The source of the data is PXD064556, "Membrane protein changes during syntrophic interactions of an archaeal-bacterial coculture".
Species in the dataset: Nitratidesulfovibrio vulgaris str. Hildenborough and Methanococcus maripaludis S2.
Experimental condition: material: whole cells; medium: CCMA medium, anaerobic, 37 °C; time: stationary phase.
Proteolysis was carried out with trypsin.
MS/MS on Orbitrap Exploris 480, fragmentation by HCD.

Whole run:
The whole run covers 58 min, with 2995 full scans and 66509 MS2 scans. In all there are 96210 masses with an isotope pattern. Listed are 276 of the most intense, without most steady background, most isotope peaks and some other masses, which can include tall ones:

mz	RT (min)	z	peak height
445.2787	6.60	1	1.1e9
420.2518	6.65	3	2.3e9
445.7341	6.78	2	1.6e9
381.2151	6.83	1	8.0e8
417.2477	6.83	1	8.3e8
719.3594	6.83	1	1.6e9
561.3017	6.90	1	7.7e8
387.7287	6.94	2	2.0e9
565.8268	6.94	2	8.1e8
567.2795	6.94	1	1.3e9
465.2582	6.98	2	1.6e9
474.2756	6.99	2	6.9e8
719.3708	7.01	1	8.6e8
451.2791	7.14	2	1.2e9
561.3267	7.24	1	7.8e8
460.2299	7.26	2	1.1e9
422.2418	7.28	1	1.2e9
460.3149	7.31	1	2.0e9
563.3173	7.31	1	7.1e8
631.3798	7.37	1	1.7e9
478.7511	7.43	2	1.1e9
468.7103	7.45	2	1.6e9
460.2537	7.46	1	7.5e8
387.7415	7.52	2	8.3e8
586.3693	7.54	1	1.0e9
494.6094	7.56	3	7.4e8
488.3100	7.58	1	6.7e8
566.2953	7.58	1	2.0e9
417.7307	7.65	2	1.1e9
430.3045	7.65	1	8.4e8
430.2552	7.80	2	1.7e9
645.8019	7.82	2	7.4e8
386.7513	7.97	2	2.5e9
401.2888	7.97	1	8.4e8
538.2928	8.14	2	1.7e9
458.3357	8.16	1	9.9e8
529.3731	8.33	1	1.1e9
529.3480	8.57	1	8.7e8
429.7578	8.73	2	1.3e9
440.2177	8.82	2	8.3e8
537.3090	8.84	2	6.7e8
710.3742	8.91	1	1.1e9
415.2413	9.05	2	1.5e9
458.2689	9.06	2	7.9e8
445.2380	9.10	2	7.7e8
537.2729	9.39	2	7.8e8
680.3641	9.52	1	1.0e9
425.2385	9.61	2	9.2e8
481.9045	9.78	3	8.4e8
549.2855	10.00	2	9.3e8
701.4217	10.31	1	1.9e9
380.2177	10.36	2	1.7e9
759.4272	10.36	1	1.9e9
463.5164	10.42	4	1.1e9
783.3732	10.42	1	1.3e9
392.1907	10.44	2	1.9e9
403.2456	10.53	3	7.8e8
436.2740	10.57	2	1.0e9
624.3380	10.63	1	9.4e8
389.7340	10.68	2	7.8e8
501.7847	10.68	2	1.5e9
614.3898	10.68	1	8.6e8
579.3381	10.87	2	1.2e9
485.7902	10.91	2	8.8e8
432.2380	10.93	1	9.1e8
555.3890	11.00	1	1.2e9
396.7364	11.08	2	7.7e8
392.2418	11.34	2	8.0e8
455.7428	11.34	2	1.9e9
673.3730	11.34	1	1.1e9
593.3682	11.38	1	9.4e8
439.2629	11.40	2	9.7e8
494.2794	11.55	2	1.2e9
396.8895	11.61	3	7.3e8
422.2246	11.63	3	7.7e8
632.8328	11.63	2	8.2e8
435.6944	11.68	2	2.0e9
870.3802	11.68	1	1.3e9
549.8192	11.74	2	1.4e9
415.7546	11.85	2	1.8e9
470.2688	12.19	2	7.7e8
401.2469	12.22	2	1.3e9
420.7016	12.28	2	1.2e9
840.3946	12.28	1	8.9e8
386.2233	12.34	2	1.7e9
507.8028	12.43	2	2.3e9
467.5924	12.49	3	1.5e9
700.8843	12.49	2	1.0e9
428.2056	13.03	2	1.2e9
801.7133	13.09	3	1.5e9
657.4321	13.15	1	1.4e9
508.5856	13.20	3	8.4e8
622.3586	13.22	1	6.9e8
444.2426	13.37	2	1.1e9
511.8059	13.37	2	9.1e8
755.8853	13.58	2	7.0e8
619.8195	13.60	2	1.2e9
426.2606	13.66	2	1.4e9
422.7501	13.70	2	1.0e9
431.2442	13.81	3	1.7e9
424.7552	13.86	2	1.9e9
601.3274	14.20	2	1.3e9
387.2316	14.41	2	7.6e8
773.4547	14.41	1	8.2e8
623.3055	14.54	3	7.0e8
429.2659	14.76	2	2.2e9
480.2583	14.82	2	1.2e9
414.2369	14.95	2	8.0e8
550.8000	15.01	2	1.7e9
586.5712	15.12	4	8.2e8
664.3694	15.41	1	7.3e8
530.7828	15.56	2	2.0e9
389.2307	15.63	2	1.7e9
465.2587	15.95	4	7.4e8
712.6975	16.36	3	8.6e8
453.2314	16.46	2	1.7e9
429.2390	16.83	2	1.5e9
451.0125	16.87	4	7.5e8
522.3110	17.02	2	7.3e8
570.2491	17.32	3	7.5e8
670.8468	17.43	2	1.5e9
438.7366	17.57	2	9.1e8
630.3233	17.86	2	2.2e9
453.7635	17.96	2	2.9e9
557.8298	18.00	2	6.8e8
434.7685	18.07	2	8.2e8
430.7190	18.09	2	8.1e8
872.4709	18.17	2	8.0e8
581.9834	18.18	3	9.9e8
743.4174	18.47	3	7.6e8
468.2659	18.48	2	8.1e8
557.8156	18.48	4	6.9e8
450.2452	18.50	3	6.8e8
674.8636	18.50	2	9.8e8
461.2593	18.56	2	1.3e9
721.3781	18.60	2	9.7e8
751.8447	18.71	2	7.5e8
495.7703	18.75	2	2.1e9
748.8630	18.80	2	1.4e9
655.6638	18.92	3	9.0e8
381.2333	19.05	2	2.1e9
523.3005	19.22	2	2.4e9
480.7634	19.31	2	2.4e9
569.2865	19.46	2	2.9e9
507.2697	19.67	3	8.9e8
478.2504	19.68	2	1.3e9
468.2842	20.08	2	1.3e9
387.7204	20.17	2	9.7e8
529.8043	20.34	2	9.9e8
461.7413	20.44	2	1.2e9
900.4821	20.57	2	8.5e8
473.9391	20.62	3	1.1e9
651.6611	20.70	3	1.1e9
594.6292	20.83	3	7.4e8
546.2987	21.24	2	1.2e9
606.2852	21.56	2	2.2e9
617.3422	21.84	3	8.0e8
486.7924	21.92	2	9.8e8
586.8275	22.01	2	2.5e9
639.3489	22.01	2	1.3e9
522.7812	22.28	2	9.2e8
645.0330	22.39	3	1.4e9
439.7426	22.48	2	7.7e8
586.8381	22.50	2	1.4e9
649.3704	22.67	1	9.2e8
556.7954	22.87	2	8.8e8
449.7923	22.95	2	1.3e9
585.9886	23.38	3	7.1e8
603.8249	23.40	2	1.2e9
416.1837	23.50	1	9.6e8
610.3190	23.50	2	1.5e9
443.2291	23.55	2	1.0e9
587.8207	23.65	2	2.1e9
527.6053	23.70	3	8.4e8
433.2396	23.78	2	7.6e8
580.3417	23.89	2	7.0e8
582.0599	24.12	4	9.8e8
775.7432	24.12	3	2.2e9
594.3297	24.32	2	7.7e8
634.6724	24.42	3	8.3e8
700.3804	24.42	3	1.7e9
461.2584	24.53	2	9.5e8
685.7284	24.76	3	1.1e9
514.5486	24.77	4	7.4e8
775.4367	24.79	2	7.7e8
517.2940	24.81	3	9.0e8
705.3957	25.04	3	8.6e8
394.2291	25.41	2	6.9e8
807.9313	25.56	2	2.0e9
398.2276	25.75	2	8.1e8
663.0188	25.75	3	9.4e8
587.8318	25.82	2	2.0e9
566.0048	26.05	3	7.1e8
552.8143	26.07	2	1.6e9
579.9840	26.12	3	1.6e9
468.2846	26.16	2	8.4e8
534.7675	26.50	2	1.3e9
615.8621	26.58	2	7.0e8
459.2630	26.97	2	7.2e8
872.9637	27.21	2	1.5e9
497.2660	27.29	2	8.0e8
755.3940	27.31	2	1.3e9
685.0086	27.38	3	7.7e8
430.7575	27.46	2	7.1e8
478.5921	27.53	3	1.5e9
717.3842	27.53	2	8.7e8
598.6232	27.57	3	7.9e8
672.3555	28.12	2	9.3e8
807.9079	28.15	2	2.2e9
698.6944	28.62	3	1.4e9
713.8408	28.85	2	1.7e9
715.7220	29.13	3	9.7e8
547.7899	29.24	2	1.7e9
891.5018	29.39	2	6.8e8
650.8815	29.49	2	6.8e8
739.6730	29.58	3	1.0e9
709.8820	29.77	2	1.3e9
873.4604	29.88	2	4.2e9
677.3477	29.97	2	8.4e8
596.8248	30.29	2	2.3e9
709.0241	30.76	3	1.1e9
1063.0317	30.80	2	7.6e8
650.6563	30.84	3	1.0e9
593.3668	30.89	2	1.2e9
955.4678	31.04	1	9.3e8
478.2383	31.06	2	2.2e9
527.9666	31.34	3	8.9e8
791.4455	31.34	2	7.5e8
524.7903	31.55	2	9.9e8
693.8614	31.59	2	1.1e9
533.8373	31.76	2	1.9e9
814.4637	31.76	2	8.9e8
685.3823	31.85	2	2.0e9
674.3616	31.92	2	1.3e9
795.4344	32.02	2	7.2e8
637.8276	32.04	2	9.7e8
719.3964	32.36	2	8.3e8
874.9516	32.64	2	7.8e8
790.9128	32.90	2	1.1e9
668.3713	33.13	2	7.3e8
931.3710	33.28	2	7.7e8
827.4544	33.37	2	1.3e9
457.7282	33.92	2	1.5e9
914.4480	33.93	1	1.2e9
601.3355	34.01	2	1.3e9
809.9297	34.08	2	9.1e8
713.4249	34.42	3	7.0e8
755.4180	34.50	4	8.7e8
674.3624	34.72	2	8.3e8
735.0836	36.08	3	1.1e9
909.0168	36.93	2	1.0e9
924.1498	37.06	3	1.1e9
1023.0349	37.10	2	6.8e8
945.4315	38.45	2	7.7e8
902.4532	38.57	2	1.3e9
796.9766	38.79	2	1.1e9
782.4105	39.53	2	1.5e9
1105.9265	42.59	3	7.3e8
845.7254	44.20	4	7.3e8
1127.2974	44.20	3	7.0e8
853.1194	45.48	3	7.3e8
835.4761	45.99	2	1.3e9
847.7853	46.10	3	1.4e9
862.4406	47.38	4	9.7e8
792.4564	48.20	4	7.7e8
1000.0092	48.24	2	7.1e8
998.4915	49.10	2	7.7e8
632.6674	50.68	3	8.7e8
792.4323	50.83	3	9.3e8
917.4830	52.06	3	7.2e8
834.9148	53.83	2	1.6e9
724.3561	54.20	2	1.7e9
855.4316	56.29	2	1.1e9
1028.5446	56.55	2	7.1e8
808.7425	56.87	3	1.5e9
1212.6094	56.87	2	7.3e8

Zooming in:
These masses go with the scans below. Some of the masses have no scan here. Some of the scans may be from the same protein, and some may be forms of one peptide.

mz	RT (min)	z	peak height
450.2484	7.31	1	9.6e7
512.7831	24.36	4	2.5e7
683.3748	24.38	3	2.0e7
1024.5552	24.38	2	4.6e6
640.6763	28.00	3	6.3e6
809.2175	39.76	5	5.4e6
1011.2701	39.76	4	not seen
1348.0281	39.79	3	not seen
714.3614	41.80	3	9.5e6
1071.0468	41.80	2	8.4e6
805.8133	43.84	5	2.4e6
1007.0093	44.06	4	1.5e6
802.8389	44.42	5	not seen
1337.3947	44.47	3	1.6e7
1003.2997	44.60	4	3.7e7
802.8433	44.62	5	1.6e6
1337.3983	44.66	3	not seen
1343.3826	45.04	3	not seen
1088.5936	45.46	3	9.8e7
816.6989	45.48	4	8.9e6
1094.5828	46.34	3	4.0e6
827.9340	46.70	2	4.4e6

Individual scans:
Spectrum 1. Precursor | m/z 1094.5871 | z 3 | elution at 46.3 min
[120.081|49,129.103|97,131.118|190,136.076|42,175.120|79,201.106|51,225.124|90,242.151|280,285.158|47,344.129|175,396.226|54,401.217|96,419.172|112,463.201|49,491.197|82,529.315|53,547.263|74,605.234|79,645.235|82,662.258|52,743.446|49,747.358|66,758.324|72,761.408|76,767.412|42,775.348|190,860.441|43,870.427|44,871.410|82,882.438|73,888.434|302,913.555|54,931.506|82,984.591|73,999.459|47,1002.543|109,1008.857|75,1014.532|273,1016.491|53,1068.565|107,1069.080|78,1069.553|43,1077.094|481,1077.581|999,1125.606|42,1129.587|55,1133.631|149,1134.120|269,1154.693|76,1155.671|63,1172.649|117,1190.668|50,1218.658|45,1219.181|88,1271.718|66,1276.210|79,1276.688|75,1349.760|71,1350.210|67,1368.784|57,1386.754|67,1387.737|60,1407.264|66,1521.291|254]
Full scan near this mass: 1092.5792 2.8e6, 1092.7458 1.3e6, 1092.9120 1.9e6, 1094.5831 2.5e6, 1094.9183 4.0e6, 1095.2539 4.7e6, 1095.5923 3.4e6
Peptide candidates:
1. LQPMDFNGIIP(ox)GLQTGNVDVGIAGITIKPER with an M+2 precursor [85%]
Marked peaks: 242.15 = b2, 401.22 = y3, 225.12 = b2-NH3, 175.12 = y1, 1154.69 = y11, 984.59 = y9, 1368.78 = y13, 1129.59 = b10, 913.56 = y8, 529.32 = y4, 1016.49 = b9, 120.08 = imm F, 743.45 = y6, 999.46 = b9-NH3

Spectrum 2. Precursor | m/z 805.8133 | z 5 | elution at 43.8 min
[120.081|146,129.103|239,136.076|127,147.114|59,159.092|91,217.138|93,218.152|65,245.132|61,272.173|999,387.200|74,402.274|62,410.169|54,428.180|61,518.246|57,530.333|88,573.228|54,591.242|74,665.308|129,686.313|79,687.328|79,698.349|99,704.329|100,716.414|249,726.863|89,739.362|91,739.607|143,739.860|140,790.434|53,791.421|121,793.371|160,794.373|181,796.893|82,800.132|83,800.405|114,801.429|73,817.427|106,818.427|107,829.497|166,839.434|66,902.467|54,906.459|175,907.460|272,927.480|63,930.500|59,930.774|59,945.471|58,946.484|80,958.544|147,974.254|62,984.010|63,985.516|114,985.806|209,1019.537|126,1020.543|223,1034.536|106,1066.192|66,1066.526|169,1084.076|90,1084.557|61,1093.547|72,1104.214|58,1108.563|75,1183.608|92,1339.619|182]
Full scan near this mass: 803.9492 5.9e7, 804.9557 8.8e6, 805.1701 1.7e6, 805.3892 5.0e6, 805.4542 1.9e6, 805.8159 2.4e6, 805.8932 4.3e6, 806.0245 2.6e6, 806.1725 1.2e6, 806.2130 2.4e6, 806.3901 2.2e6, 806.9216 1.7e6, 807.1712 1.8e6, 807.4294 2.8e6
Peptide candidates:
1. (pyro)-QLVVAHDTNFKPFEFKGEDGKYTGFDIELWQAIAK [90%]
Marked peaks: 716.41 = y6, 129.10 = y1-H2O, 1066.53 = b28 3+ M+1, 829.50 = y7, 958.54 = y8, 120.08 = imm F, 136.08 = imm Y, 159.09 = imm W, 530.33 = y5, 796.89 = b14-NH3 2+, 1108.56 = b10, 1093.55 = b19 2+, 1066.19 = b28 3+, 218.15 = y2, 402.27 = y4, 147.11 = y1
Another precursor seems to contribute: TGGPDYLLQFMDPR (2+), giving 272.17 = y2, 387.20 = y3, 428.18 = b5, 518.25 = y4, 591.24 = b6, 704.33 = b7, 793.37 = y6, 906.46 = y7, 945.47 = b9, 1019.54 = y8

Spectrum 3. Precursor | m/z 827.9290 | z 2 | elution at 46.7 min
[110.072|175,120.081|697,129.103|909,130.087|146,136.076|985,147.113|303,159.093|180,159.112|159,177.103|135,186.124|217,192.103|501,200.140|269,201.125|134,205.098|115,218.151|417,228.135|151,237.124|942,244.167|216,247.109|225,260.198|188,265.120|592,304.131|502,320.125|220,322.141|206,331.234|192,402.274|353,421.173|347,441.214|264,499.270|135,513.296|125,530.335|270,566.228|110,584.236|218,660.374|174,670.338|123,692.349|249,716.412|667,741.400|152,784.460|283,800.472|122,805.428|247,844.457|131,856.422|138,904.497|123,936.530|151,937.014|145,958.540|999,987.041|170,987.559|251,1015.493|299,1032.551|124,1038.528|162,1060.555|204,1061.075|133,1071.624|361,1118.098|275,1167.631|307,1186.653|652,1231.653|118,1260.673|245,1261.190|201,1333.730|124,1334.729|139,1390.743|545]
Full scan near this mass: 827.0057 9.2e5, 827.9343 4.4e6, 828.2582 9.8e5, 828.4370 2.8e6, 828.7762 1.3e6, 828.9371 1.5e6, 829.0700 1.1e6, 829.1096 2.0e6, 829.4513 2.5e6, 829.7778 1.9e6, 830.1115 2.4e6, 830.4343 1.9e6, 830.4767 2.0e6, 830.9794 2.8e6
Relative to scan 2, this peptide measures about 2370.19 Da lighter. Recurring here: scan 2's y1, y2, y4, y5, y6 and y8.
Peptide candidates:
1. YTGFDIELWQAIAK [99%]
Marked peaks: 958.54 = y8, 136.08 = imm Y, 237.12 = a2, 129.10 = y1-H2O, 120.08 = imm F, 716.41 = y6, 1186.65 = y10, 265.12 = b2, 1390.74 = y12, 304.13 = b3-H2O, 218.15 = y2, 1071.62 = y9, 402.27 = y4, 421.17 = internal TGFD, 147.11 = y1, 530.34 = y5, 200.14 = y2-H2O, 247.11 = b2-H2O, 320.13 = internal GFD, 584.24 = b5, 322.14 = b3, 331.23 = y3, 159.09 = imm W, 130.09 = y1-NH3, 1334.73 = y11 M+1, 177.10 = internal GF-CO, 499.27 = internal LWQA, 201.13 = y2-NH3, 1333.73 = y11, 205.10 = internal GF, 566.23 = b5-H2O

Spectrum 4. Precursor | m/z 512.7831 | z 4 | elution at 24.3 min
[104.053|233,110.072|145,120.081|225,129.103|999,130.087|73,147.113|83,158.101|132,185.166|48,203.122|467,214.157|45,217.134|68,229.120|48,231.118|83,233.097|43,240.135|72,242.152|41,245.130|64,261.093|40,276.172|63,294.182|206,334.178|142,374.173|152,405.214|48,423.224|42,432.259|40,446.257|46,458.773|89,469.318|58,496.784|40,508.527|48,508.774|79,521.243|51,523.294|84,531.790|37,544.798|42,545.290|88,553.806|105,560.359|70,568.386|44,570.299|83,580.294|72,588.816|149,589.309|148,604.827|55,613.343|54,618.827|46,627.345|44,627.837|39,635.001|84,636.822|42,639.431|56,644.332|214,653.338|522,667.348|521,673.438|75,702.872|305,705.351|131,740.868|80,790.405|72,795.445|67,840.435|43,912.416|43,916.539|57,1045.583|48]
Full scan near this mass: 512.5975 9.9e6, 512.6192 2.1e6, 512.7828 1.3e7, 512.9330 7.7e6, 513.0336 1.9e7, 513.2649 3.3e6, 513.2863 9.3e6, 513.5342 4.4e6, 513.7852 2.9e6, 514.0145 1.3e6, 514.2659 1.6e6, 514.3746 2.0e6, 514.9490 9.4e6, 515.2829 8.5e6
Peptide candidates:
1. KQLVVAHDTNFKPFEFK [99%]
Marked peaks: 129.10 = y1-H2O, 667.35 = y5, 120.08 = imm F, 294.18 = y2, 374.17 = internal PFE, 110.07 = imm H, 334.18 = y5 2+, 705.35 = y11 2+, 553.81 = b10 2+, 545.29 = b10-NH3 2+, 570.30 = y4, 147.11 = y1, 740.87 = y12 2+, 508.77 = parent-NH3 4+ M+1, 130.09 = y1-NH3, 240.14 = b2-NH3, 790.41 = y13 2+, 795.45 = y6, 276.17 = y2-H2O, 469.32 = b4, 639.43 = b6, 521.24 = internal PFEF, 405.21 = y3-H2O, 508.53 = parent-NH3 4+, 446.26 = b8 2+, 618.83 = b11-NH3 2+, 568.39 = b5, 627.35 = b11 2+, 423.22 = y3, 636.82 = y10 2+, 544.80 = b10-H2O 2+, 496.78 = b9 2+

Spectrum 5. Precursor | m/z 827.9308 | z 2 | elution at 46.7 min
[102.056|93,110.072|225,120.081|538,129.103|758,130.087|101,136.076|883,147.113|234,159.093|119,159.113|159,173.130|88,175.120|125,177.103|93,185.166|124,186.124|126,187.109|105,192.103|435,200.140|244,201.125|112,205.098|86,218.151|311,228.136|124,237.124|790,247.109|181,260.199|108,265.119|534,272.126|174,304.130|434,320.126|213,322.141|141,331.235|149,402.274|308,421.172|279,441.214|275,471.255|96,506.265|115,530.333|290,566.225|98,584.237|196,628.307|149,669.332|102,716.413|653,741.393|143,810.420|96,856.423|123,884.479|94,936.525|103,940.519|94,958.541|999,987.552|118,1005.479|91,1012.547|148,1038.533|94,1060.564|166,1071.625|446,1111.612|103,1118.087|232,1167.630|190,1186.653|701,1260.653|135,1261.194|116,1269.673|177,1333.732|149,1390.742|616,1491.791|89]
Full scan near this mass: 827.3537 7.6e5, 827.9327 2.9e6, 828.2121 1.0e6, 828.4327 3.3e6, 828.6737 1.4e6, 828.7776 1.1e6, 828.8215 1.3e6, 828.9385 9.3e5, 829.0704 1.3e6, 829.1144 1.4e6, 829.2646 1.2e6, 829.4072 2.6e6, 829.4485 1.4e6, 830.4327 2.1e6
Same precursor as scan 3 and at about the same time. The peaks in common include scan 3's y4, y5, y6, y8, y9, y10, y11 and y12.
Peptide candidates:
1. YTGFDIELWQAIAK [99%]
Marked peaks: 958.54 = y8, 136.08 = imm Y, 237.12 = a2, 129.10 = y1-H2O, 1186.65 = y10, 716.41 = y6, 1390.74 = y12, 120.08 = imm F, 265.12 = b2, 1071.63 = y9, 304.13 = b3-H2O, 218.15 = y2, 402.27 = y4, 530.33 = y5, 421.17 = internal TGFD, 200.14 = y2-H2O, 147.11 = y1, 320.13 = internal GFD, 584.24 = b5, 247.11 = b2-H2O, 1333.73 = y11, 331.24 = y3, 322.14 = b3, 159.09 = imm W, 201.13 = y2-NH3, 130.09 = y1-NH3, 566.23 = b5-H2O, 177.10 = internal GF-CO, 102.06 = imm E, 1491.79 = y13, 205.10 = internal GF

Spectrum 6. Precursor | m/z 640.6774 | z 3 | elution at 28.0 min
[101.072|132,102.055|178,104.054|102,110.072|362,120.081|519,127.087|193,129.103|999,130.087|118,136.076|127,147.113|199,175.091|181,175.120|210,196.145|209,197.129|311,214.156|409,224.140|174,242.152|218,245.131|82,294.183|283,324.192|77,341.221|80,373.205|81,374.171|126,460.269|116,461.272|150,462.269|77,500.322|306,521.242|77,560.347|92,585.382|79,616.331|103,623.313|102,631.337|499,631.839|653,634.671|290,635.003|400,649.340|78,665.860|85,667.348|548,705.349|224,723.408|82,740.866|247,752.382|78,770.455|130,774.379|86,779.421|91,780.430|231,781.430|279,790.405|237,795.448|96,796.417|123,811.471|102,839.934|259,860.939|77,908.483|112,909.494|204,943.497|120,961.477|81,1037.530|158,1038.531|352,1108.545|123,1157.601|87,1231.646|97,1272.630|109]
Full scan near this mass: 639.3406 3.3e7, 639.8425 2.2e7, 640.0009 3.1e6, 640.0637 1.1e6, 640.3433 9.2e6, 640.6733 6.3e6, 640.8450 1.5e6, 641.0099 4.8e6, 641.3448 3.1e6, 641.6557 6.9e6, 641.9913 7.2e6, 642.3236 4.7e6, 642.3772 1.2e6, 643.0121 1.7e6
Relative to scan 4, this peptide measures about 128.09 Da lighter. Shared peaks include scan 4's y1, y2, y5, y6, y11 2+, y12 2+ and y13 2+. Moved by the same mass: that scan's b4 to 341.22 (b3 here).
Peptide candidates:
1. QLVVAHDTNFKPFEFK [99%]
Marked peaks: 129.10 = y1-H2O, 667.35 = y5, 120.08 = imm F, 214.16 = a2, 635.00 = parent-NH3 3+, 110.07 = imm H, 1038.53 = y8-H2O, 634.67 = parent-H2O 3+, 294.18 = y2, 839.93 = y14 2+, 740.87 = y12 2+, 790.41 = y13 2+, 705.35 = y11 2+, 242.15 = b2, 147.11 = y1, 102.06 = imm E, 224.14 = b2-H2O, 101.07 = a1, 374.17 = internal PFE, 1108.55 = b10-NH3, 130.09 = y1-NH3, 1272.63 = y10, 795.45 = y6, 1157.60 = y9, 245.13 = internal PF, 373.21 = b7-H2O 2+, 961.48 = b9-NH3, 341.22 = b3, 649.34 = y5-H2O, 521.24 = internal PFEF, 324.19 = b3-NH3

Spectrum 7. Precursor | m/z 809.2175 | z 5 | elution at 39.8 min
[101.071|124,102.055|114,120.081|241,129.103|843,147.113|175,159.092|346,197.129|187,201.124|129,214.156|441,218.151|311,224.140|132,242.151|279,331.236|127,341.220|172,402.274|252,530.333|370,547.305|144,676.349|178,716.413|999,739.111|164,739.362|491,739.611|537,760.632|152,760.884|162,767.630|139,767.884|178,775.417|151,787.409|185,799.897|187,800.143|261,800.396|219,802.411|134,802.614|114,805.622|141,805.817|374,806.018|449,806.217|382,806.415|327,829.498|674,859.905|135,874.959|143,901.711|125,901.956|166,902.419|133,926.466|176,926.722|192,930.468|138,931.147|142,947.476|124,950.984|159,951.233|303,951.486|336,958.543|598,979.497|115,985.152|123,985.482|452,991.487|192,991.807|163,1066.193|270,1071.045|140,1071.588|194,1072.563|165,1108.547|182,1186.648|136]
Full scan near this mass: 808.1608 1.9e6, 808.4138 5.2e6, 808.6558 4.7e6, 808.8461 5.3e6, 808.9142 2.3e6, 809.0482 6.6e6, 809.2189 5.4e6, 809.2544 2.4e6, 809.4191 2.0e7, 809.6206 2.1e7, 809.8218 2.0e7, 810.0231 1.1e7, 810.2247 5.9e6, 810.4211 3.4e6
Against scan 2, this peptide measures about 17.02 Da heavier. Recurring here: scan 2's y1, y2, y4, y5, y6, y7 and y8.
Peptide candidates:
1. QLVVAHDTNFKPFEFKGEDGKYTGFDIELWQAIAK [90%]
Marked peaks: 716.41 = y6, 129.10 = y1-H2O, 829.50 = y7, 958.54 = y8, 806.02 = parent-NH3 5+ M+1, 214.16 = a2, 806.22 = parent-NH3 5+ M+2, 805.82 = parent-NH3 5+, 530.33 = y5, 159.09 = imm W, 806.42 = parent-NH3 5+ M+3, 218.15 = y2, 242.15 = b2, 402.27 = y4, 120.08 = imm F, 1108.55 = b10-NH3, 147.11 = y1, 341.22 = b3, 805.62 = parent-H2O 5+, 1071.05 = y19 2+, 930.47 = y24 3+, 1186.65 = y10, 224.14 = b2-H2O, 201.12 = y2-NH3, 331.24 = y3, 101.07 = a1, 102.06 = imm E

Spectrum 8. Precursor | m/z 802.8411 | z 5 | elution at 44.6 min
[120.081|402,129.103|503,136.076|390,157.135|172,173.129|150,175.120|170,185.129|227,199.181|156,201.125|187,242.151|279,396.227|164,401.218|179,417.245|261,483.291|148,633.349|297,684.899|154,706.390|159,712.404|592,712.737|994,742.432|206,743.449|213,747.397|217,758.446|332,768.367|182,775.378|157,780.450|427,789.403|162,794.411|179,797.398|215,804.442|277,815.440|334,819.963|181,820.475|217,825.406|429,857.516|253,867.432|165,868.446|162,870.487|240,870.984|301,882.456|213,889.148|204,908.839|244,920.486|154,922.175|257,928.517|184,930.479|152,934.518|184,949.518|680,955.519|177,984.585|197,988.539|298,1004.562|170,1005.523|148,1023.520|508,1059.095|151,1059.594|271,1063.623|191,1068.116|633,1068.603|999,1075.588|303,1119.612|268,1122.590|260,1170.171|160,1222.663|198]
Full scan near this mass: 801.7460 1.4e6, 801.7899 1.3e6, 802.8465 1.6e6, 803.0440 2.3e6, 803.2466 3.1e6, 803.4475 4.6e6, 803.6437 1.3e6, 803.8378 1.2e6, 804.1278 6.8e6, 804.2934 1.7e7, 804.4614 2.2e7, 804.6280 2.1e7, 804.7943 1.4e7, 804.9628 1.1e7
Peptide candidates:
1. IAGVDYKLQPMDFNGIIPGLQTGNVDVGIAGITIKPER [90%]
Marked peaks: 712.74 = y21 3+ M+1, 1068.12 = y21 2+, 712.40 = y21 3+, 825.41 = b15 2+, 120.08 = imm F, 136.08 = imm Y, 870.98 = y17 2+ M+1, 988.54 = b9, 242.15 = b3, 1059.59 = y21-NH3 2+, 870.49 = y17 2+, 185.13 = b2, 747.40 = b7, 743.45 = y6, 984.59 = y9, 934.52 = y18 2+, 819.96 = y16 2+, 401.22 = y3, 157.14 = a2, 175.12 = y1, 396.23 = internal PGLQ, 684.90 = y13 2+, 1059.10 = y21-H2O 2+

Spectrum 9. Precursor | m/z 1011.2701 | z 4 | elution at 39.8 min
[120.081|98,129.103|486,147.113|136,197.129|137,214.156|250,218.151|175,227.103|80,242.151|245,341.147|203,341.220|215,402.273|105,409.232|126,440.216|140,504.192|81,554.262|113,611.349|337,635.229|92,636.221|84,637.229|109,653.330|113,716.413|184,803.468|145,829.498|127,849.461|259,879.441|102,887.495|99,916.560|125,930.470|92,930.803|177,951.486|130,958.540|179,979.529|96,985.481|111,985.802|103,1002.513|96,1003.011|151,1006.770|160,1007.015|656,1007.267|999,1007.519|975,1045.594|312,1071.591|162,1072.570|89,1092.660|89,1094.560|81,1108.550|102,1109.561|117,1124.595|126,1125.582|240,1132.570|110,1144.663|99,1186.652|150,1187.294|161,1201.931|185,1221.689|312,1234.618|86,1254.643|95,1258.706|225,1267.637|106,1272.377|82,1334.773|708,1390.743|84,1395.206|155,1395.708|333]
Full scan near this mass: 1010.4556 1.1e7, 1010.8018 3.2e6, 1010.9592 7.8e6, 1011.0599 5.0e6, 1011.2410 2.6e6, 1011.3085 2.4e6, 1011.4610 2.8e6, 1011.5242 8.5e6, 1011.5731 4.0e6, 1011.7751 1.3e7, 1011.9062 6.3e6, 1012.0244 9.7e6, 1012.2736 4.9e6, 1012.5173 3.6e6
The same neutral mass as scan 7, at another charge and at about the same time. The peaks in common include that scan's y1, y2, y4, y6, y7, y8, y10 and y24 3+.
Peptide candidates:
1. QLVVAHDTNFKPFEFKGEDGKYTGFDIELWQAIAK [90%]
Marked peaks: 1007.27 = parent-NH3 4+ M+1, 1007.52 = parent-NH3 4+ M+2, 1007.02 = parent-NH3 4+, 129.10 = y1-H2O, 1395.71 = y24 2+ M+1, 214.16 = a2, 242.15 = b2, 1125.58 = b10, 341.22 = b3, 716.41 = y6, 958.54 = y8, 930.80 = y24 3+ M+1, 218.15 = y2, 1006.77 = parent-H2O 4+, 1395.21 = y24 2+, 1186.65 = y10, 147.11 = y1, 829.50 = y7, 1109.56 = b29 3+, 1267.64 = y33 3+, 402.27 = y4, 1108.55 = b10-NH3, 120.08 = imm F, 930.47 = y24 3+, 1234.62 = y32 3+, 1390.74 = y12
Another precursor seems to contribute: PVAALIREEIEIPENVNVEINGSTVVVK (3+), giving 197.13 = b2, 803.47 = y8, 1045.59 = y10, 1144.66 = y11, 1221.69 = b11, 1258.71 = y12, 1334.77 = b12

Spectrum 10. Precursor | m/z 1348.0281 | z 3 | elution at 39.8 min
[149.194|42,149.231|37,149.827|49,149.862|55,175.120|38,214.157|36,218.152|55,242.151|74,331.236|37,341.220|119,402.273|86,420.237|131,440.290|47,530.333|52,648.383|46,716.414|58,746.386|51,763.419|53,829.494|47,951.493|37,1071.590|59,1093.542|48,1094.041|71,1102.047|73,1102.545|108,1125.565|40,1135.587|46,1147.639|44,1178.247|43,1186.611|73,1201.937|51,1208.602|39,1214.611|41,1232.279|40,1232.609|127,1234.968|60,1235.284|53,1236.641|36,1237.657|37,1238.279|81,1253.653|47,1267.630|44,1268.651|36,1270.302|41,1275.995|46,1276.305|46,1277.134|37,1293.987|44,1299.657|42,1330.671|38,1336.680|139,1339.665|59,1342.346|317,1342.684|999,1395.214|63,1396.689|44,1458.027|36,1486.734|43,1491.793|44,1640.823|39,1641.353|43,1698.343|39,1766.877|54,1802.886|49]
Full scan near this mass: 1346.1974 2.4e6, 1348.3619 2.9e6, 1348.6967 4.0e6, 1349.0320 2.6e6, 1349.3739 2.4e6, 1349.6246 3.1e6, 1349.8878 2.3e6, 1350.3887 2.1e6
Same neutral mass as scan 9, in a different charge state and at about the same time. Shared peaks include that scan's b2, b3, b10, y2, y4, y6, y7 and y24 2+.
Peptide candidates:
1. QLVVAHDTNFKPFEFKGEDGKYTGFDIELWQAIAK [99%]
Marked peaks: 1342.68 = parent-NH3 3+ M+1, 1342.35 = parent-NH3 3+, 341.22 = b3, 1102.55 = b19 2+ M+1, 402.27 = y4, 242.15 = b2, 1102.05 = b19 2+, 1094.04 = b19-NH3 2+ M+1, 1395.21 = y24 2+, 716.41 = y6, 218.15 = y2, 763.42 = b7, 530.33 = y5, 746.39 = y13 2+, 1093.54 = b19-NH3 2+, 1253.65 = b11, 829.49 = y7, 440.29 = b4, 648.38 = b6, 1267.63 = b22-NH3 2+, 1491.79 = y13, 1125.57 = b10, 1208.60 = y21 2+, 331.24 = y3, 951.49 = b16 2+, 214.16 = a2, 1236.64 = b11-NH3

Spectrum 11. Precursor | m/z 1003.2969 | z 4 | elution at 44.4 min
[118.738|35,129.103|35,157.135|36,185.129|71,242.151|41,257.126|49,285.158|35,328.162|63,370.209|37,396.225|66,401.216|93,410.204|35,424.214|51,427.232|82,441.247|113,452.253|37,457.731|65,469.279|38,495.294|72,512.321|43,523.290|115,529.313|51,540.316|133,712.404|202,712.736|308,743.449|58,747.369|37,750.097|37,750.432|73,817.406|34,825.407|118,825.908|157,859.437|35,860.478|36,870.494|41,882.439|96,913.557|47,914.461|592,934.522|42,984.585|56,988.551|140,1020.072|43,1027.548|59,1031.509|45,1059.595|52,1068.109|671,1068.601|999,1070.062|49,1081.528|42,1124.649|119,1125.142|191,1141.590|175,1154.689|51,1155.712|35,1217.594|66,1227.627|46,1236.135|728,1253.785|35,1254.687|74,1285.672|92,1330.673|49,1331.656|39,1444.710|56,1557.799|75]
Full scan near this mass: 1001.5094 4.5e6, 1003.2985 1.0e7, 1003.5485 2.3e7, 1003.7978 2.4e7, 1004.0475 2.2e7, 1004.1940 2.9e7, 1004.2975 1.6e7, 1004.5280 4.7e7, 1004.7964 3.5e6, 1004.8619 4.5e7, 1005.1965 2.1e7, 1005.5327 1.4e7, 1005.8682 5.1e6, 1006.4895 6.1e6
Same neutral mass as scan 8, at another charge and at about the same time. Recurring here: that scan's b15 2+, y3, y6, y9, y17 2+, y18 2+, y21 2+ and y21 3+.
Peptide candidates:
1. IAGVDYKLQPMDFNGIIPGLQTGNVDVGIAGITIKPER [90%]
Marked peaks: 1068.11 = y21 2+, 712.74 = y21 3+ M+1, 712.40 = y21 3+, 1125.14 = y22 2+ M+1, 825.91 = b15 2+ M+1, 988.55 = b9, 1124.65 = y22 2+, 825.41 = b15 2+, 401.22 = y3, 750.43 = y22 3+ M+1, 185.13 = b2, 396.23 = internal PGLQ, 743.45 = y6, 984.59 = y9, 1059.60 = y21-NH3 2+, 1154.69 = y11, 529.31 = y4, 913.56 = y8, 934.52 = y18 2+, 242.15 = b3, 870.49 = y17 2+, 1331.66 = b12, 750.10 = y22 3+, 157.14 = a2, 860.48 = b8, 285.16 = internal NGI
Another precursor seems to contribute: LAANAVPLVEKYGDEWINIPEEELAAR (3+), giving 370.21 = b4, 441.25 = b5, 540.32 = b6, 817.41 = y7, 914.46 = y8, 1027.55 = y9, 1141.59 = y10

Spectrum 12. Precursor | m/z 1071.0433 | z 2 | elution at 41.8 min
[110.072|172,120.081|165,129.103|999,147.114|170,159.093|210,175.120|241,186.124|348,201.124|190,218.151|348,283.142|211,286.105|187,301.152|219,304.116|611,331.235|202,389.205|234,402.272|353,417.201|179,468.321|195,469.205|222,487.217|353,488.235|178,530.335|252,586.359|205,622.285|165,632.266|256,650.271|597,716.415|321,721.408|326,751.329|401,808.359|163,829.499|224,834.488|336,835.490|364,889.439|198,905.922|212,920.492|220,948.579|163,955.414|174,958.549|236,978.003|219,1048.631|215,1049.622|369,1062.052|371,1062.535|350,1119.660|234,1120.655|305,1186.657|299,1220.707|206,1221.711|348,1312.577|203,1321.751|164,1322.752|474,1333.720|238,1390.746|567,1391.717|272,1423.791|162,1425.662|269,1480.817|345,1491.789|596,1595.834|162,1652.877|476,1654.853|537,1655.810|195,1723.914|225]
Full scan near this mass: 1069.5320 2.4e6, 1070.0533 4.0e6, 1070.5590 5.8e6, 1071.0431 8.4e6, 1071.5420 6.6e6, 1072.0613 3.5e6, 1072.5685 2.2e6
Compared with scan 5, the neutral mass is about 486.22 Da heavier. The peaks in common include scan 5's y4, y5, y6, y8, y10, y11, y12 and y13. Shifted by that mass: scan 5's b2 to 751.33 (b7 here), b3 to 808.36 (b8 here).
Peptide candidates:
1. GEDGKYTGFDIELWQAIAK [99%]
Marked peaks: 129.10 = y1-H2O, 1491.79 = y13, 1390.75 = y12, 1654.85 = y14, 751.33 = b7, 487.22 = b5, 402.27 = y4, 1062.54 = parent-NH3 2+, 186.12 = internal GK, 218.15 = y2, 716.42 = y6, 1186.66 = y10, 1425.66 = b13, 632.27 = b6-H2O, 530.34 = y5, 1333.72 = y11, 958.55 = y8, 829.50 = y7, 469.21 = b5-H2O, 920.49 = y16 2+, 301.15 = internal DGK, 978.00 = y17 2+, 905.92 = b16 2+, 159.09 = imm W, 1312.58 = b12, 331.24 = y3, 201.12 = y2-NH3, 955.41 = b9, 147.11 = y1, 120.08 = imm F, 808.36 = b8
Another precursor seems to contribute: TSDIAGDGTTTATILAQAIYR (2+), giving 175.12 = y1, 304.12 = b3, 417.20 = b4, 488.24 = b5, 721.41 = y6, 834.49 = y7, 1119.66 = y10, 1220.71 = y11, 1321.75 = y12

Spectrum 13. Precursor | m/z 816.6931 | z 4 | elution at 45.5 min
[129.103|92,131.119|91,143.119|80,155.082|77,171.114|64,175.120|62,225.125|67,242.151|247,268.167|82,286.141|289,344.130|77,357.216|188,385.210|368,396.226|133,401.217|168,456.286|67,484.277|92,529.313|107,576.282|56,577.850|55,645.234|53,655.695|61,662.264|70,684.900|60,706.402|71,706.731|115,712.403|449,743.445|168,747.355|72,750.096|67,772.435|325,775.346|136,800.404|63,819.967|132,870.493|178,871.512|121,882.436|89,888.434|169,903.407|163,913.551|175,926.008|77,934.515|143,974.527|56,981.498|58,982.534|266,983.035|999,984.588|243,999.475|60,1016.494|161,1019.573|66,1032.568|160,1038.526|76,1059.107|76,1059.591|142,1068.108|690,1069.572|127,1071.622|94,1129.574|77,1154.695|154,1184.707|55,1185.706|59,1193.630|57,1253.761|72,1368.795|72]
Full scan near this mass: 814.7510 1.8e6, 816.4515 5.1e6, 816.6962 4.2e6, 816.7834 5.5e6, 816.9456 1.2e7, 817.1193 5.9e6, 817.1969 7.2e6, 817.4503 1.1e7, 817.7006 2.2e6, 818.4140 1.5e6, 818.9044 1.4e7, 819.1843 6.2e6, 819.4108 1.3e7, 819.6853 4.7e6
Against scan 11, this peptide measures about 746.42 Da lighter. Recurring here: that scan's y8, y9, y11, y17 2+, y18 2+, y21 2+, y21 3+ and y22 3+.
Peptide candidates:
1. LQPMDFNGIIPGLQTGNVDVGIAGITIKPER [99%]
Marked peaks: 1068.11 = y21 2+, 712.40 = y21 3+, 242.15 = b2, 984.59 = y9, 870.49 = y17 2+, 913.55 = y8, 401.22 = y3, 743.45 = y6, 903.41 = b8, 1016.49 = b9, 1154.70 = y11, 934.52 = y18 2+, 1059.59 = y21-NH3 2+, 396.23 = internal PGLQ, 819.97 = y16 2+, 529.31 = y4, 268.17 = internal IPG, 1129.57 = b10, 926.01 = y18-NH3 2+, 344.13 = internal PMD, 155.08 = internal PG, 1368.80 = y13, 1253.76 = y12, 662.26 = internal PMDFNG, 750.10 = y22 3+, 225.13 = b2-NH3, 1019.57 = y20 2+, 175.12 = y1, 684.90 = y13 2+, 999.48 = b9-NH3, 577.85 = y11 2+
Another precursor seems to contribute: VADVVPYLENYLSLVPGKDTVR (3+), giving 171.11 = b2, 286.14 = b3, 385.21 = b4, 484.28 = b5, 772.44 = y7, 1071.62 = y10, 1184.71 = y11

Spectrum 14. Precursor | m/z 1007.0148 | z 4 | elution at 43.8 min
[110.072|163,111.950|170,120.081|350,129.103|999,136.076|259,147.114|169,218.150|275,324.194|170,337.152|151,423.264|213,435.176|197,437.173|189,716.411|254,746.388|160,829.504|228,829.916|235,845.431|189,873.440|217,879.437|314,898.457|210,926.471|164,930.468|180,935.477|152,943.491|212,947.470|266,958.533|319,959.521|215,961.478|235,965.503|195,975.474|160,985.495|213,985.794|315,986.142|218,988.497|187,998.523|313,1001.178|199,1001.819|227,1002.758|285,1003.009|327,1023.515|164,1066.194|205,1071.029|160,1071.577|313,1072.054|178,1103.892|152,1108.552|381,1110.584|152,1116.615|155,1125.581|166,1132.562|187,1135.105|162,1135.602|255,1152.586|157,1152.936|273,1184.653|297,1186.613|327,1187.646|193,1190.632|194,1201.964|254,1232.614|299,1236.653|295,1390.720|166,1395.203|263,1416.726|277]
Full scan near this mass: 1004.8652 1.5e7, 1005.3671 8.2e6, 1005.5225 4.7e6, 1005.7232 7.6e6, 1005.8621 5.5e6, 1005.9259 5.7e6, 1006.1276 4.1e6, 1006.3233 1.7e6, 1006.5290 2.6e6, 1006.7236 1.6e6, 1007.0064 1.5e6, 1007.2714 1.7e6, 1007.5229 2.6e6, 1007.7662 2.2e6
Same neutral mass as scan 2, in a different charge state and at about the same time. Recurring here: scan 2's b10, b28 3+, y1, y2, y6, y7 and y8.
Peptide candidates:
1. (pyro)-QLVVAHDTNFKPFEFKGEDGKYTGFDIELWQAIAK [90%]
Marked peaks: 129.10 = y1-H2O, 1108.55 = b10, 120.08 = imm F, 1003.01 = parent-NH3 4+ M+1, 958.53 = y8, 1236.65 = b11, 1002.76 = parent-NH3 4+, 218.15 = y2, 1395.20 = y24 2+, 136.08 = imm Y, 1135.60 = y20 2+ M+1, 716.41 = y6, 961.48 = b9, 829.50 = y7, 985.50 = b26 3+, 423.26 = b4, 1066.19 = b28 3+, 845.43 = b22 3+, 930.47 = y24 3+, 324.19 = b3, 147.11 = y1, 1390.72 = y12, 110.07 = imm H, 1135.11 = y20 2+, 746.39 = b7, 1071.03 = y19 2+, 1103.89 = b29 3+

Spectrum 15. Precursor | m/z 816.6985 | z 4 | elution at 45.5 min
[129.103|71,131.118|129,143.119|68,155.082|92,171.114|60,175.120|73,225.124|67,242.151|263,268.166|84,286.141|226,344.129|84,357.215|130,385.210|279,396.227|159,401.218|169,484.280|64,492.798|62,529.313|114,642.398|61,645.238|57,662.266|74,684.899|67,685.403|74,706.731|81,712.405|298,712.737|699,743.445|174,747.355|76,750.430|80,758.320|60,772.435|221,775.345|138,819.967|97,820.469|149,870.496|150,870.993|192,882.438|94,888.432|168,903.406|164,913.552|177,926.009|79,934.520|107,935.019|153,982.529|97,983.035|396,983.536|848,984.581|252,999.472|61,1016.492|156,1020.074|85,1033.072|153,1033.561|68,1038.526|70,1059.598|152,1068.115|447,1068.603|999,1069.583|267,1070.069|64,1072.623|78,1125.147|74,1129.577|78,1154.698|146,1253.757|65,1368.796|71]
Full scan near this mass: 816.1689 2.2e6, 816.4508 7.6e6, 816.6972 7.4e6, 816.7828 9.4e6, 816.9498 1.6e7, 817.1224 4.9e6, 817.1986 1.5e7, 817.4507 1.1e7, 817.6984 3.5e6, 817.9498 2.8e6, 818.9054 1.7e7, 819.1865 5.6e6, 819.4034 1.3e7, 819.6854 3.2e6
Same precursor as scan 13 and at about the same time. The peaks in common include scan 13's y11, y12, y13, y13 2+, y16 2+, y17 2+, y18 2+ and y21 3+.
Peptide candidates:
1. LQPMDFNGIIPGLQTGNVDVGIAGITIKPER [99%]
Marked peaks: 712.74 = y21 3+ M+1, 712.41 = y21 3+, 385.21 = internal DVGI, 242.15 = b2, 984.58 = y9, 870.99 = y17 2+ M+1, 913.55 = y8, 743.45 = y6, 401.22 = y3, 903.41 = b8, 396.23 = internal PGLQ, 1016.49 = b9, 935.02 = y18 2+ M+1, 870.50 = y17 2+, 820.47 = y16 2+ M+1, 1154.70 = y11, 529.31 = y4, 934.52 = y18 2+, 819.97 = y16 2+, 268.17 = internal IPG, 344.13 = internal PMD, 926.01 = y18-NH3 2+, 1129.58 = b10, 685.40 = y13 2+ M+1, 662.27 = internal PMDFNG, 175.12 = y1, 1368.80 = y13, 684.90 = y13 2+, 225.12 = b2-NH3, 1253.76 = y12, 484.28 = y9-NH3 2+, 492.80 = y9 2+, 642.40 = y5, 999.47 = b9-NH3

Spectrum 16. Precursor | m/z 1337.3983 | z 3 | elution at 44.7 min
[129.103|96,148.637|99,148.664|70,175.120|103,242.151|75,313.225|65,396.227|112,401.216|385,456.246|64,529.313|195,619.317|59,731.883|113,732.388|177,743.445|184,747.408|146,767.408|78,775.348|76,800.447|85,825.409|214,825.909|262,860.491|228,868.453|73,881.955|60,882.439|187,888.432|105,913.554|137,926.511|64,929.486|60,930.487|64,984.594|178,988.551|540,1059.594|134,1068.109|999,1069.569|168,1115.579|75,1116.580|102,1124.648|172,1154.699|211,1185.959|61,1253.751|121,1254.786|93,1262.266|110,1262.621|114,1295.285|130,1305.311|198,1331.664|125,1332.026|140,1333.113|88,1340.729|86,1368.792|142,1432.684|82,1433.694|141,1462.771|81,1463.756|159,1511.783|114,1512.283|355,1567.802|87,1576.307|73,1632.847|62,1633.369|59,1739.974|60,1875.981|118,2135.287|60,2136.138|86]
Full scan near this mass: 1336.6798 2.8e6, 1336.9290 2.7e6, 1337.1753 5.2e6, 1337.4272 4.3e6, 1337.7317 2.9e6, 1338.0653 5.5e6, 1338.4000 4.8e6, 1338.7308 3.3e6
The same neutral mass as scan 8, at another charge and at about the same time. Shared peaks include scan 8's b7, b9, b15 2+, y1, y3, y6, y9 and y21 2+.
Peptide candidates:
1. IAGVDYKLQPMDFNGIIPGLQTGNVDVGIAGITIKPER [99%]
Marked peaks: 1068.11 = y21 2+, 988.55 = b9, 401.22 = y3, 825.91 = b15 2+ M+1, 860.49 = b8, 825.41 = b15 2+, 1154.70 = y11, 529.31 = y4, 743.45 = y6, 984.59 = y9, 1124.65 = y22 2+, 747.41 = b7, 1368.79 = y13, 913.55 = y8, 1059.59 = y21-NH3 2+, 1331.66 = b12, 1253.75 = y12, 1875.98 = b17, 396.23 = internal PGLQ, 175.12 = y1, 242.15 = b3, 456.25 = b5, 881.96 = b16 2+, 929.49 = b17-H2O 2+, 1739.97 = y17, 619.32 = b6

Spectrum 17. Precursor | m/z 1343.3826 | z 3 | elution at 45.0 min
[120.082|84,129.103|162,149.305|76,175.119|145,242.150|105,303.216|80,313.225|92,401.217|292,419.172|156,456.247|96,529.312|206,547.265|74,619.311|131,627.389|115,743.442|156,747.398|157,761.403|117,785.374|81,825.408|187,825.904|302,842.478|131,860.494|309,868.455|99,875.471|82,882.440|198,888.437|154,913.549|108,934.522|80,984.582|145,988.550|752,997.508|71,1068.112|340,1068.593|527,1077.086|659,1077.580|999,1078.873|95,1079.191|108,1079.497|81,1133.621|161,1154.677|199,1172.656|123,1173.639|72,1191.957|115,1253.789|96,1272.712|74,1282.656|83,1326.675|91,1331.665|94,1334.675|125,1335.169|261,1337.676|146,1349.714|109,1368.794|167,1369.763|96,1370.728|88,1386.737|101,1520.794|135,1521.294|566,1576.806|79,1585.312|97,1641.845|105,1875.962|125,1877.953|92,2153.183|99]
Peptide candidates:
1. IAGVDYKLQPMDFNGIIP(ox)GLQTGNVDVGIAGITIKPER with an M+2 precursor [70%]
2. IAGVDYKLQPM(ox)DFN(deam)GIIPGLQTGNVDVGIAGITIKPER with an M+1 precursor [15%]
Marked peaks (top candidate): 988.55 = b9, 1068.59 = b10-NH3, 860.49 = b8, 825.90 = b15 2+ M+1, 401.22 = y3, 529.31 = y4, 1154.68 = y11, 825.41 = b15 2+, 1368.79 = y13, 747.40 = b7, 743.44 = y6, 175.12 = y1, 984.58 = y9, 842.48 = b8-H2O, 619.31 = b6, 1875.96 = b17, 627.39 = y12 2+, 913.55 = y8, 242.15 = b3, 456.25 = b5, 1331.67 = b12, 120.08 = imm F, 934.52 = y18 2+, 1576.81 = b31-H2O 2+

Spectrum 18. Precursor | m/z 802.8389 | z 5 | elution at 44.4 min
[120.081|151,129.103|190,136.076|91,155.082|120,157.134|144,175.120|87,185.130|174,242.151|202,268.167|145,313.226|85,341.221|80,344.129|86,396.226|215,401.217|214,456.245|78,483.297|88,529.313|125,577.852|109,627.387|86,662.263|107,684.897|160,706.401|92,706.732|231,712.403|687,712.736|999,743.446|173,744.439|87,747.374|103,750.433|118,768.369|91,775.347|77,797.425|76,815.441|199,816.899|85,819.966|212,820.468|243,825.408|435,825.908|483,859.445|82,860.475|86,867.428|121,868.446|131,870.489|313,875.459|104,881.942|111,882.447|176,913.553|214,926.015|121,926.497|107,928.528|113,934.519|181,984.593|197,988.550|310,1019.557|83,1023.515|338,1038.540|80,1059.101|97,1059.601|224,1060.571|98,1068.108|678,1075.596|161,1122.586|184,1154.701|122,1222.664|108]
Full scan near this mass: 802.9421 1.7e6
Same neutral mass as scan 11, at another charge and at about the same time. Shared peaks include scan 11's y6, y8, y9, y11, y17 2+, y18 2+, y21 2+ and y21 3+.
Peptide candidates:
1. IAGVDYKLQPMDFNGIIPGLQTGNVDVGIAGITIKPER [99%]
Marked peaks: 712.74 = y21 3+ M+1, 712.40 = y21 3+, 1068.11 = y21 2+, 825.91 = b15 2+ M+1, 825.41 = b15 2+, 870.49 = y17 2+, 988.55 = b9, 820.47 = y16 2+ M+1, 1059.60 = y21-NH3 2+, 396.23 = internal PGLQ, 401.22 = y3, 913.55 = y8, 819.97 = y16 2+, 242.15 = b3, 984.59 = y9, 934.52 = y18 2+, 882.45 = b16 2+ M+1, 185.13 = b2, 743.45 = y6, 684.90 = y13 2+, 120.08 = imm F, 268.17 = internal IPG, 157.13 = a2, 529.31 = y4, 1154.70 = y11, 926.02 = y18-NH3 2+, 155.08 = internal PG, 881.94 = b16 2+, 577.85 = y11 2+, 662.26 = internal PMDFNG, 1059.10 = y21-H2O 2+, 136.08 = imm Y, 175.12 = y1, 344.13 = internal PMD, 627.39 = y12 2+, 313.23 = a4, 816.90 = b15-NH3 2+, 341.22 = b4, 456.25 = b5
Another precursor seems to contribute: GVVQFFLGDQLVGAR (2+), giving 815.44 = y8, 928.53 = y9, 1075.60 = y10, 1222.66 = y11

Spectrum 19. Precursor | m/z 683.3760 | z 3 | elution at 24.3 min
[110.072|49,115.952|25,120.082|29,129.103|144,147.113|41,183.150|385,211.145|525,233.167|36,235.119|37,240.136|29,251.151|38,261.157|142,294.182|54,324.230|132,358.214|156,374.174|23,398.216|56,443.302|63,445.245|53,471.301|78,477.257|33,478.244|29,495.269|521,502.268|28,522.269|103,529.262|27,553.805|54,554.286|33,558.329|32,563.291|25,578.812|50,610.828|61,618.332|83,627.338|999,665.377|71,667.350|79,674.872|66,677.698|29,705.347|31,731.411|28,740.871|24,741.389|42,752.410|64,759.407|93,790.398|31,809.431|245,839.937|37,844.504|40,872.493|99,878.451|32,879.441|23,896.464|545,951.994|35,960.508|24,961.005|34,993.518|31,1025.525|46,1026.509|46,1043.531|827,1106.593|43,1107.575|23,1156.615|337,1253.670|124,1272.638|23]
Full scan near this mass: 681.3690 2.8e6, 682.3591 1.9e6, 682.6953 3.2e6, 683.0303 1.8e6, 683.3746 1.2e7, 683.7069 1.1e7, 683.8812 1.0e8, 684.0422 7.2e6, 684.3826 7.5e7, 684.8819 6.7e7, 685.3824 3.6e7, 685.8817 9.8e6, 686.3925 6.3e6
Same neutral mass as scan 4, in a different charge state and at about the same time. The peaks in common include that scan's b10 2+, b11 2+, y1, y2, y5, y11 2+, y12 2+ and y13 2+.
Peptide candidates:
1. KQLVVAHDTNFKPFEFK [99%]
Marked peaks: 627.34 = b11 2+, 896.46 = y15 2+, 129.10 = y1-H2O, 1253.67 = b11, 618.33 = b11-H2O 2+, 667.35 = y5, 553.81 = b10 2+, 294.18 = y2, 110.07 = imm H, 1106.59 = b10, 147.11 = y1, 839.94 = y14 2+, 951.99 = y16-NH3 2+, 961.01 = y16 2+ M+1, 790.40 = y13 2+, 705.35 = y11 2+, 677.70 = parent-NH3 3+, 120.08 = imm F, 240.14 = b2-NH3, 502.27 = internal KPFE, 960.51 = y16 2+, 740.87 = y12 2+, 374.17 = internal PFE, 1272.64 = y10

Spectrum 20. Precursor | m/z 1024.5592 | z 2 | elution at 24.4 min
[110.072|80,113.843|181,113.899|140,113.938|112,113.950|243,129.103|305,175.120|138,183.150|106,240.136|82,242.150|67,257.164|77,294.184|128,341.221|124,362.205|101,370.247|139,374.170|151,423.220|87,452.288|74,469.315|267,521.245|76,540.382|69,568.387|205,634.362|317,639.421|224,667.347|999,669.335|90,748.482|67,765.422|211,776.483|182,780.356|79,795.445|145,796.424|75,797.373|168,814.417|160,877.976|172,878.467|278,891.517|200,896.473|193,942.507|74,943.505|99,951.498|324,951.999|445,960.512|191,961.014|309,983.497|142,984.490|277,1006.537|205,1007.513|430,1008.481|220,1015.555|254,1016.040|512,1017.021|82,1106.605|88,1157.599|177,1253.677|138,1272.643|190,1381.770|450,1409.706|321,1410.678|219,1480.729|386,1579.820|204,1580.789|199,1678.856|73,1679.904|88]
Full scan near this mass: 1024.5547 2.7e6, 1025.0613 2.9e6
The same neutral mass as scan 4, in a different charge state and at about the same time. Shared peaks include scan 4's b4, b5, b6, y2, y3, y5 and y6.
Peptide candidates:
1. KQLVVAHDTNFKPFEFK [99%]
Marked peaks: 667.35 = y5, 1016.04 = parent-NH3 2+, 1381.77 = b12, 952.00 = y16-NH3 2+, 1480.73 = y12, 951.50 = b16 2+, 1409.71 = y11, 961.01 = y16 2+ M+1, 129.10 = y1-H2O, 469.32 = b4, 1015.56 = parent-H2O 2+, 639.42 = b6, 568.39 = b5, 1579.82 = y13, 891.52 = b8, 896.47 = y15 2+, 960.51 = y16 2+, 1272.64 = y10, 776.48 = b7, 1157.60 = y9, 877.98 = b15 2+, 795.45 = y6, 370.25 = b3, 1253.68 = b11, 294.18 = y2, 341.22 = internal QLV, 1106.61 = b10, 423.22 = y3, 240.14 = b2-NH3, 110.07 = imm H, 257.16 = b2, 521.25 = internal PFEF, 942.51 = y7, 452.29 = b4-NH3, 1678.86 = y14, 242.15 = internal QL

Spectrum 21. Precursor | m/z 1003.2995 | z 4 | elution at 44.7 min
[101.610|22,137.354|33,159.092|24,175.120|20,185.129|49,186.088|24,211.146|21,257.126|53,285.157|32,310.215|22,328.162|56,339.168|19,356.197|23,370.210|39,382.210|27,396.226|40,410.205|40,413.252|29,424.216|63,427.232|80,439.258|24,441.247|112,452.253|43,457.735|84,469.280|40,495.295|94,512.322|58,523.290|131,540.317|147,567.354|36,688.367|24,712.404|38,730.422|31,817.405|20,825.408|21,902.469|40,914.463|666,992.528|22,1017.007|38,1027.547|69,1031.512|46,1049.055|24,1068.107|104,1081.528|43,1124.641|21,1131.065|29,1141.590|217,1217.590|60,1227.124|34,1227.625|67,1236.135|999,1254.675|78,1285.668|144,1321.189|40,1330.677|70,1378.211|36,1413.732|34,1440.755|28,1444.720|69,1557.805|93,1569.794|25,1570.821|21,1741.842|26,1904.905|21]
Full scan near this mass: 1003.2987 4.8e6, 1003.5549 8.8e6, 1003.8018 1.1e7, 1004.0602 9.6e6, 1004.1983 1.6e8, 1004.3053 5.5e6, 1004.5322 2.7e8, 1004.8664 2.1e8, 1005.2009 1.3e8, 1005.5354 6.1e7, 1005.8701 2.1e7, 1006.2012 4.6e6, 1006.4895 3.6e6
Same neutral mass as scan 8, in a different charge state and at about the same time. Recurring here: scan 8's b2, b15 2+, y1, y21 2+ and y21 3+.
Peptide candidates:
1. IAGVDYKLQPMDFNGIIPGLQTGNVDVGIAGITIKPER [60%]
Marked peaks: 1068.11 = y21 2+, 185.13 = b2, 712.40 = y21 3+, 825.41 = b15 2+, 1124.64 = y22 2+, 175.12 = y1
Another precursor seems to contribute: LAANAVPLVEKYGDEWINIPEEELAAR (3+), giving 370.21 = b4, 441.25 = b5, 540.32 = b6, 688.37 = y6, 817.41 = y7, 914.46 = y8, 1027.55 = y9, 1141.59 = y10, 1254.68 = y11, 1440.76 = y12, 1569.79 = y13, 1570.82 = b15, 1741.84 = y15, 1904.91 = y16

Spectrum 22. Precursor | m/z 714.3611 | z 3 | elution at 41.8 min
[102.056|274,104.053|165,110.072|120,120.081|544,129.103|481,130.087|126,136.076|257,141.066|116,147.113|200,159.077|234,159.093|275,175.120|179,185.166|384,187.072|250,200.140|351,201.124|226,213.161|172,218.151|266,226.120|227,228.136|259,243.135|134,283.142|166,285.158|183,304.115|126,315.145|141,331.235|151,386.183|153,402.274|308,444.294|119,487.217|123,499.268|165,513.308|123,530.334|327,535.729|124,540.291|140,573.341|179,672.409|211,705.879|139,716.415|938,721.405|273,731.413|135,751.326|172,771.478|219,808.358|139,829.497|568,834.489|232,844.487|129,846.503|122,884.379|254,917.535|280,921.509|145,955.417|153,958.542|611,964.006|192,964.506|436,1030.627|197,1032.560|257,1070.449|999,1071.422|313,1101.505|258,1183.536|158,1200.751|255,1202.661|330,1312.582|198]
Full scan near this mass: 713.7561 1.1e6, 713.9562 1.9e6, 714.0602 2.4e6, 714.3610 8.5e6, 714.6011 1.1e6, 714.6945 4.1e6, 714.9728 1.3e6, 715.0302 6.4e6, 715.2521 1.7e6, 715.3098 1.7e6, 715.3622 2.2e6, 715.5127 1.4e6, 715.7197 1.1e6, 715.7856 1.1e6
Same neutral mass as scan 12, at another charge and at about the same time. The peaks in common include that scan's y1, y2, y3, y4, y5, y6, y7 and y8.
Peptide candidates:
1. GEDGKYTGFDIELWQAIAK [99%]
Marked peaks: 1070.45 = b10, 716.42 = y6, 958.54 = y8, 829.50 = y7, 120.08 = imm F, 129.10 = y1-H2O, 200.14 = y2-H2O, 530.33 = y5, 402.27 = y4, 159.09 = imm W, 102.06 = imm E, 218.15 = y2, 136.08 = imm Y, 187.07 = b2, 159.08 = a2, 201.12 = y2-NH3, 147.11 = y1, 1312.58 = b12, 751.33 = b7, 499.27 = internal LWQA, 1183.54 = b11, 955.42 = b9, 386.18 = internal WQA, 331.24 = y3, 315.15 = internal WQ, 808.36 = b8, 243.14 = internal IE, 130.09 = y1-NH3, 535.73 = b10 2+, 513.31 = y5-NH3, 487.22 = b5

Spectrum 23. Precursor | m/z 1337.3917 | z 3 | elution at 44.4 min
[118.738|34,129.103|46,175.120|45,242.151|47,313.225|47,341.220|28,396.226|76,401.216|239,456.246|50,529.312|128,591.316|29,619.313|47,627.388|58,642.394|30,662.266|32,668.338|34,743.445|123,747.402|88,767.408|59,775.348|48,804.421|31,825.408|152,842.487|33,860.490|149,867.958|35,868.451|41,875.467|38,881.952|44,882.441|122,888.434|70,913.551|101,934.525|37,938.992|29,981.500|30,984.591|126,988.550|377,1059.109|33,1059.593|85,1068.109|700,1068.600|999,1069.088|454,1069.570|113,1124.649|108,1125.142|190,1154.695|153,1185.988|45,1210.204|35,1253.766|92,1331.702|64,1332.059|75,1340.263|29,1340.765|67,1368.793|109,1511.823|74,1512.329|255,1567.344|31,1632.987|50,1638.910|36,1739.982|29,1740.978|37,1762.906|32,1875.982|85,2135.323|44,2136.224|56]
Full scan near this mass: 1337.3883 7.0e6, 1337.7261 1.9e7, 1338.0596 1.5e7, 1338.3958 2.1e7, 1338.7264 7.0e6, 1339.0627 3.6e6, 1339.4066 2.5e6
Same neutral mass as scan 18, in a different charge state and at about the same time. Recurring here: that scan's y4, y6, y8, y9, y11, y12 2+, y18 2+ and y21 2+.
Peptide candidates:
1. IAGVDYKLQPMDFNGIIPGLQTGNVDVGIAGITIKPER [99%]
Marked peaks: 1068.11 = y21 2+, 988.55 = b9, 1512.33 = y29 2+ M+1, 401.22 = y3, 1125.14 = y22 2+ M+1, 1154.70 = y11, 825.41 = b15 2+, 860.49 = b8, 529.31 = y4, 984.59 = y9, 743.45 = y6, 1368.79 = y13, 1124.65 = y22 2+, 913.55 = y8, 1253.77 = y12, 747.40 = b7, 1059.59 = y21-NH3 2+, 1875.98 = b17, 396.23 = internal PGLQ, 1511.82 = y29 2+, 1340.77 = y26 2+ M+1, 1331.70 = parent-NH3 3+, 627.39 = y12 2+, 456.25 = b5, 619.31 = b6, 313.23 = a4, 242.15 = b3, 175.12 = y1, 881.95 = b16 2+, 934.53 = y18 2+, 1740.98 = y17 M+1, 1638.91 = y16, 1059.11 = y21-H2O 2+, 842.49 = b8-H2O, 1762.91 = b16, 662.27 = internal PMDFNG, 1567.34 = y30-NH3 2+, 642.39 = y5, 591.32 = a6, 1739.98 = y17, 1340.26 = y26 2+, 341.22 = b4

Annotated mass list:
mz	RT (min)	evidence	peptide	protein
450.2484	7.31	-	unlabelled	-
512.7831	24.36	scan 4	KQLVVAHDTNFKPFEFK	glnH
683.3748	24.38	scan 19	KQLVVAHDTNFKPFEFK	glnH
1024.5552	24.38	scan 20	KQLVVAHDTNFKPFEFK	glnH
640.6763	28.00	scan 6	QLVVAHDTNFKPFEFK	glnH
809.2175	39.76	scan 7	QLVVAHDTNFKPFEFKGEDGKYTGFDIELWQAIAK	glnH
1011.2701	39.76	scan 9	QLVVAHDTNFKPFEFKGEDGKYTGFDIELWQAIAK	glnH
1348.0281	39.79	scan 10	QLVVAHDTNFKPFEFKGEDGKYTGFDIELWQAIAK	glnH
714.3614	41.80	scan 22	GEDGKYTGFDIELWQAIAK	glnH
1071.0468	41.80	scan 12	GEDGKYTGFDIELWQAIAK	glnH
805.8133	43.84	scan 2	(pyro)-QLVVAHDTNFKPFEFKGEDGKYTGFDIELWQAIAK	glnH
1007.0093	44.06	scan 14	(pyro)-QLVVAHDTNFKPFEFKGEDGKYTGFDIELWQAIAK	glnH
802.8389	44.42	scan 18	IAGVDYKLQPMDFNGIIPGLQTGNVDVGIAGITIKPER	glnH
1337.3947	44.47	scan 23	IAGVDYKLQPMDFNGIIPGLQTGNVDVGIAGITIKPER	glnH
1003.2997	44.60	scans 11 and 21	IAGVDYKLQPMDFNGIIPGLQTGNVDVGIAGITIKPER	glnH
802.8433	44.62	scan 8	IAGVDYKLQPMDFNGIIPGLQTGNVDVGIAGITIKPER	glnH
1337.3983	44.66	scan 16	IAGVDYKLQPMDFNGIIPGLQTGNVDVGIAGITIKPER	glnH
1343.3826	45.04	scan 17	IAGVDYKLQPMDFNGIIP(ox)GLQTGNVDVGIAGITIKPER with an M+2 precursor (modification uncertain)	glnH
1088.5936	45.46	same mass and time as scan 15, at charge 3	LQPMDFNGIIPGLQTGNVDVGIAGITIKPER	glnH
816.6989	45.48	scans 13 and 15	LQPMDFNGIIPGLQTGNVDVGIAGITIKPER	glnH
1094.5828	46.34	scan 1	LQPMDFNGIIP(ox)GLQTGNVDVGIAGITIKPER with an M+2 precursor	glnH
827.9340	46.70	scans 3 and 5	YTGFDIELWQAIAK	glnH

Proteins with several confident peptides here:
- Scans 1, 2, 3, 4, 5, 6, 7, 8, 9, 10, 11, 12, 13, 14, 15, 16, 17, 18, 19, 20, 22 and 23: 7 peptides of Glutamine ABC transporter, periplasmic glutamine-binding protein (glnH, Q72FV6, Nitratidesulfovibrio vulgaris). These scans cover residues 24-97 of its 249 residues. Scan 21 may belong here too.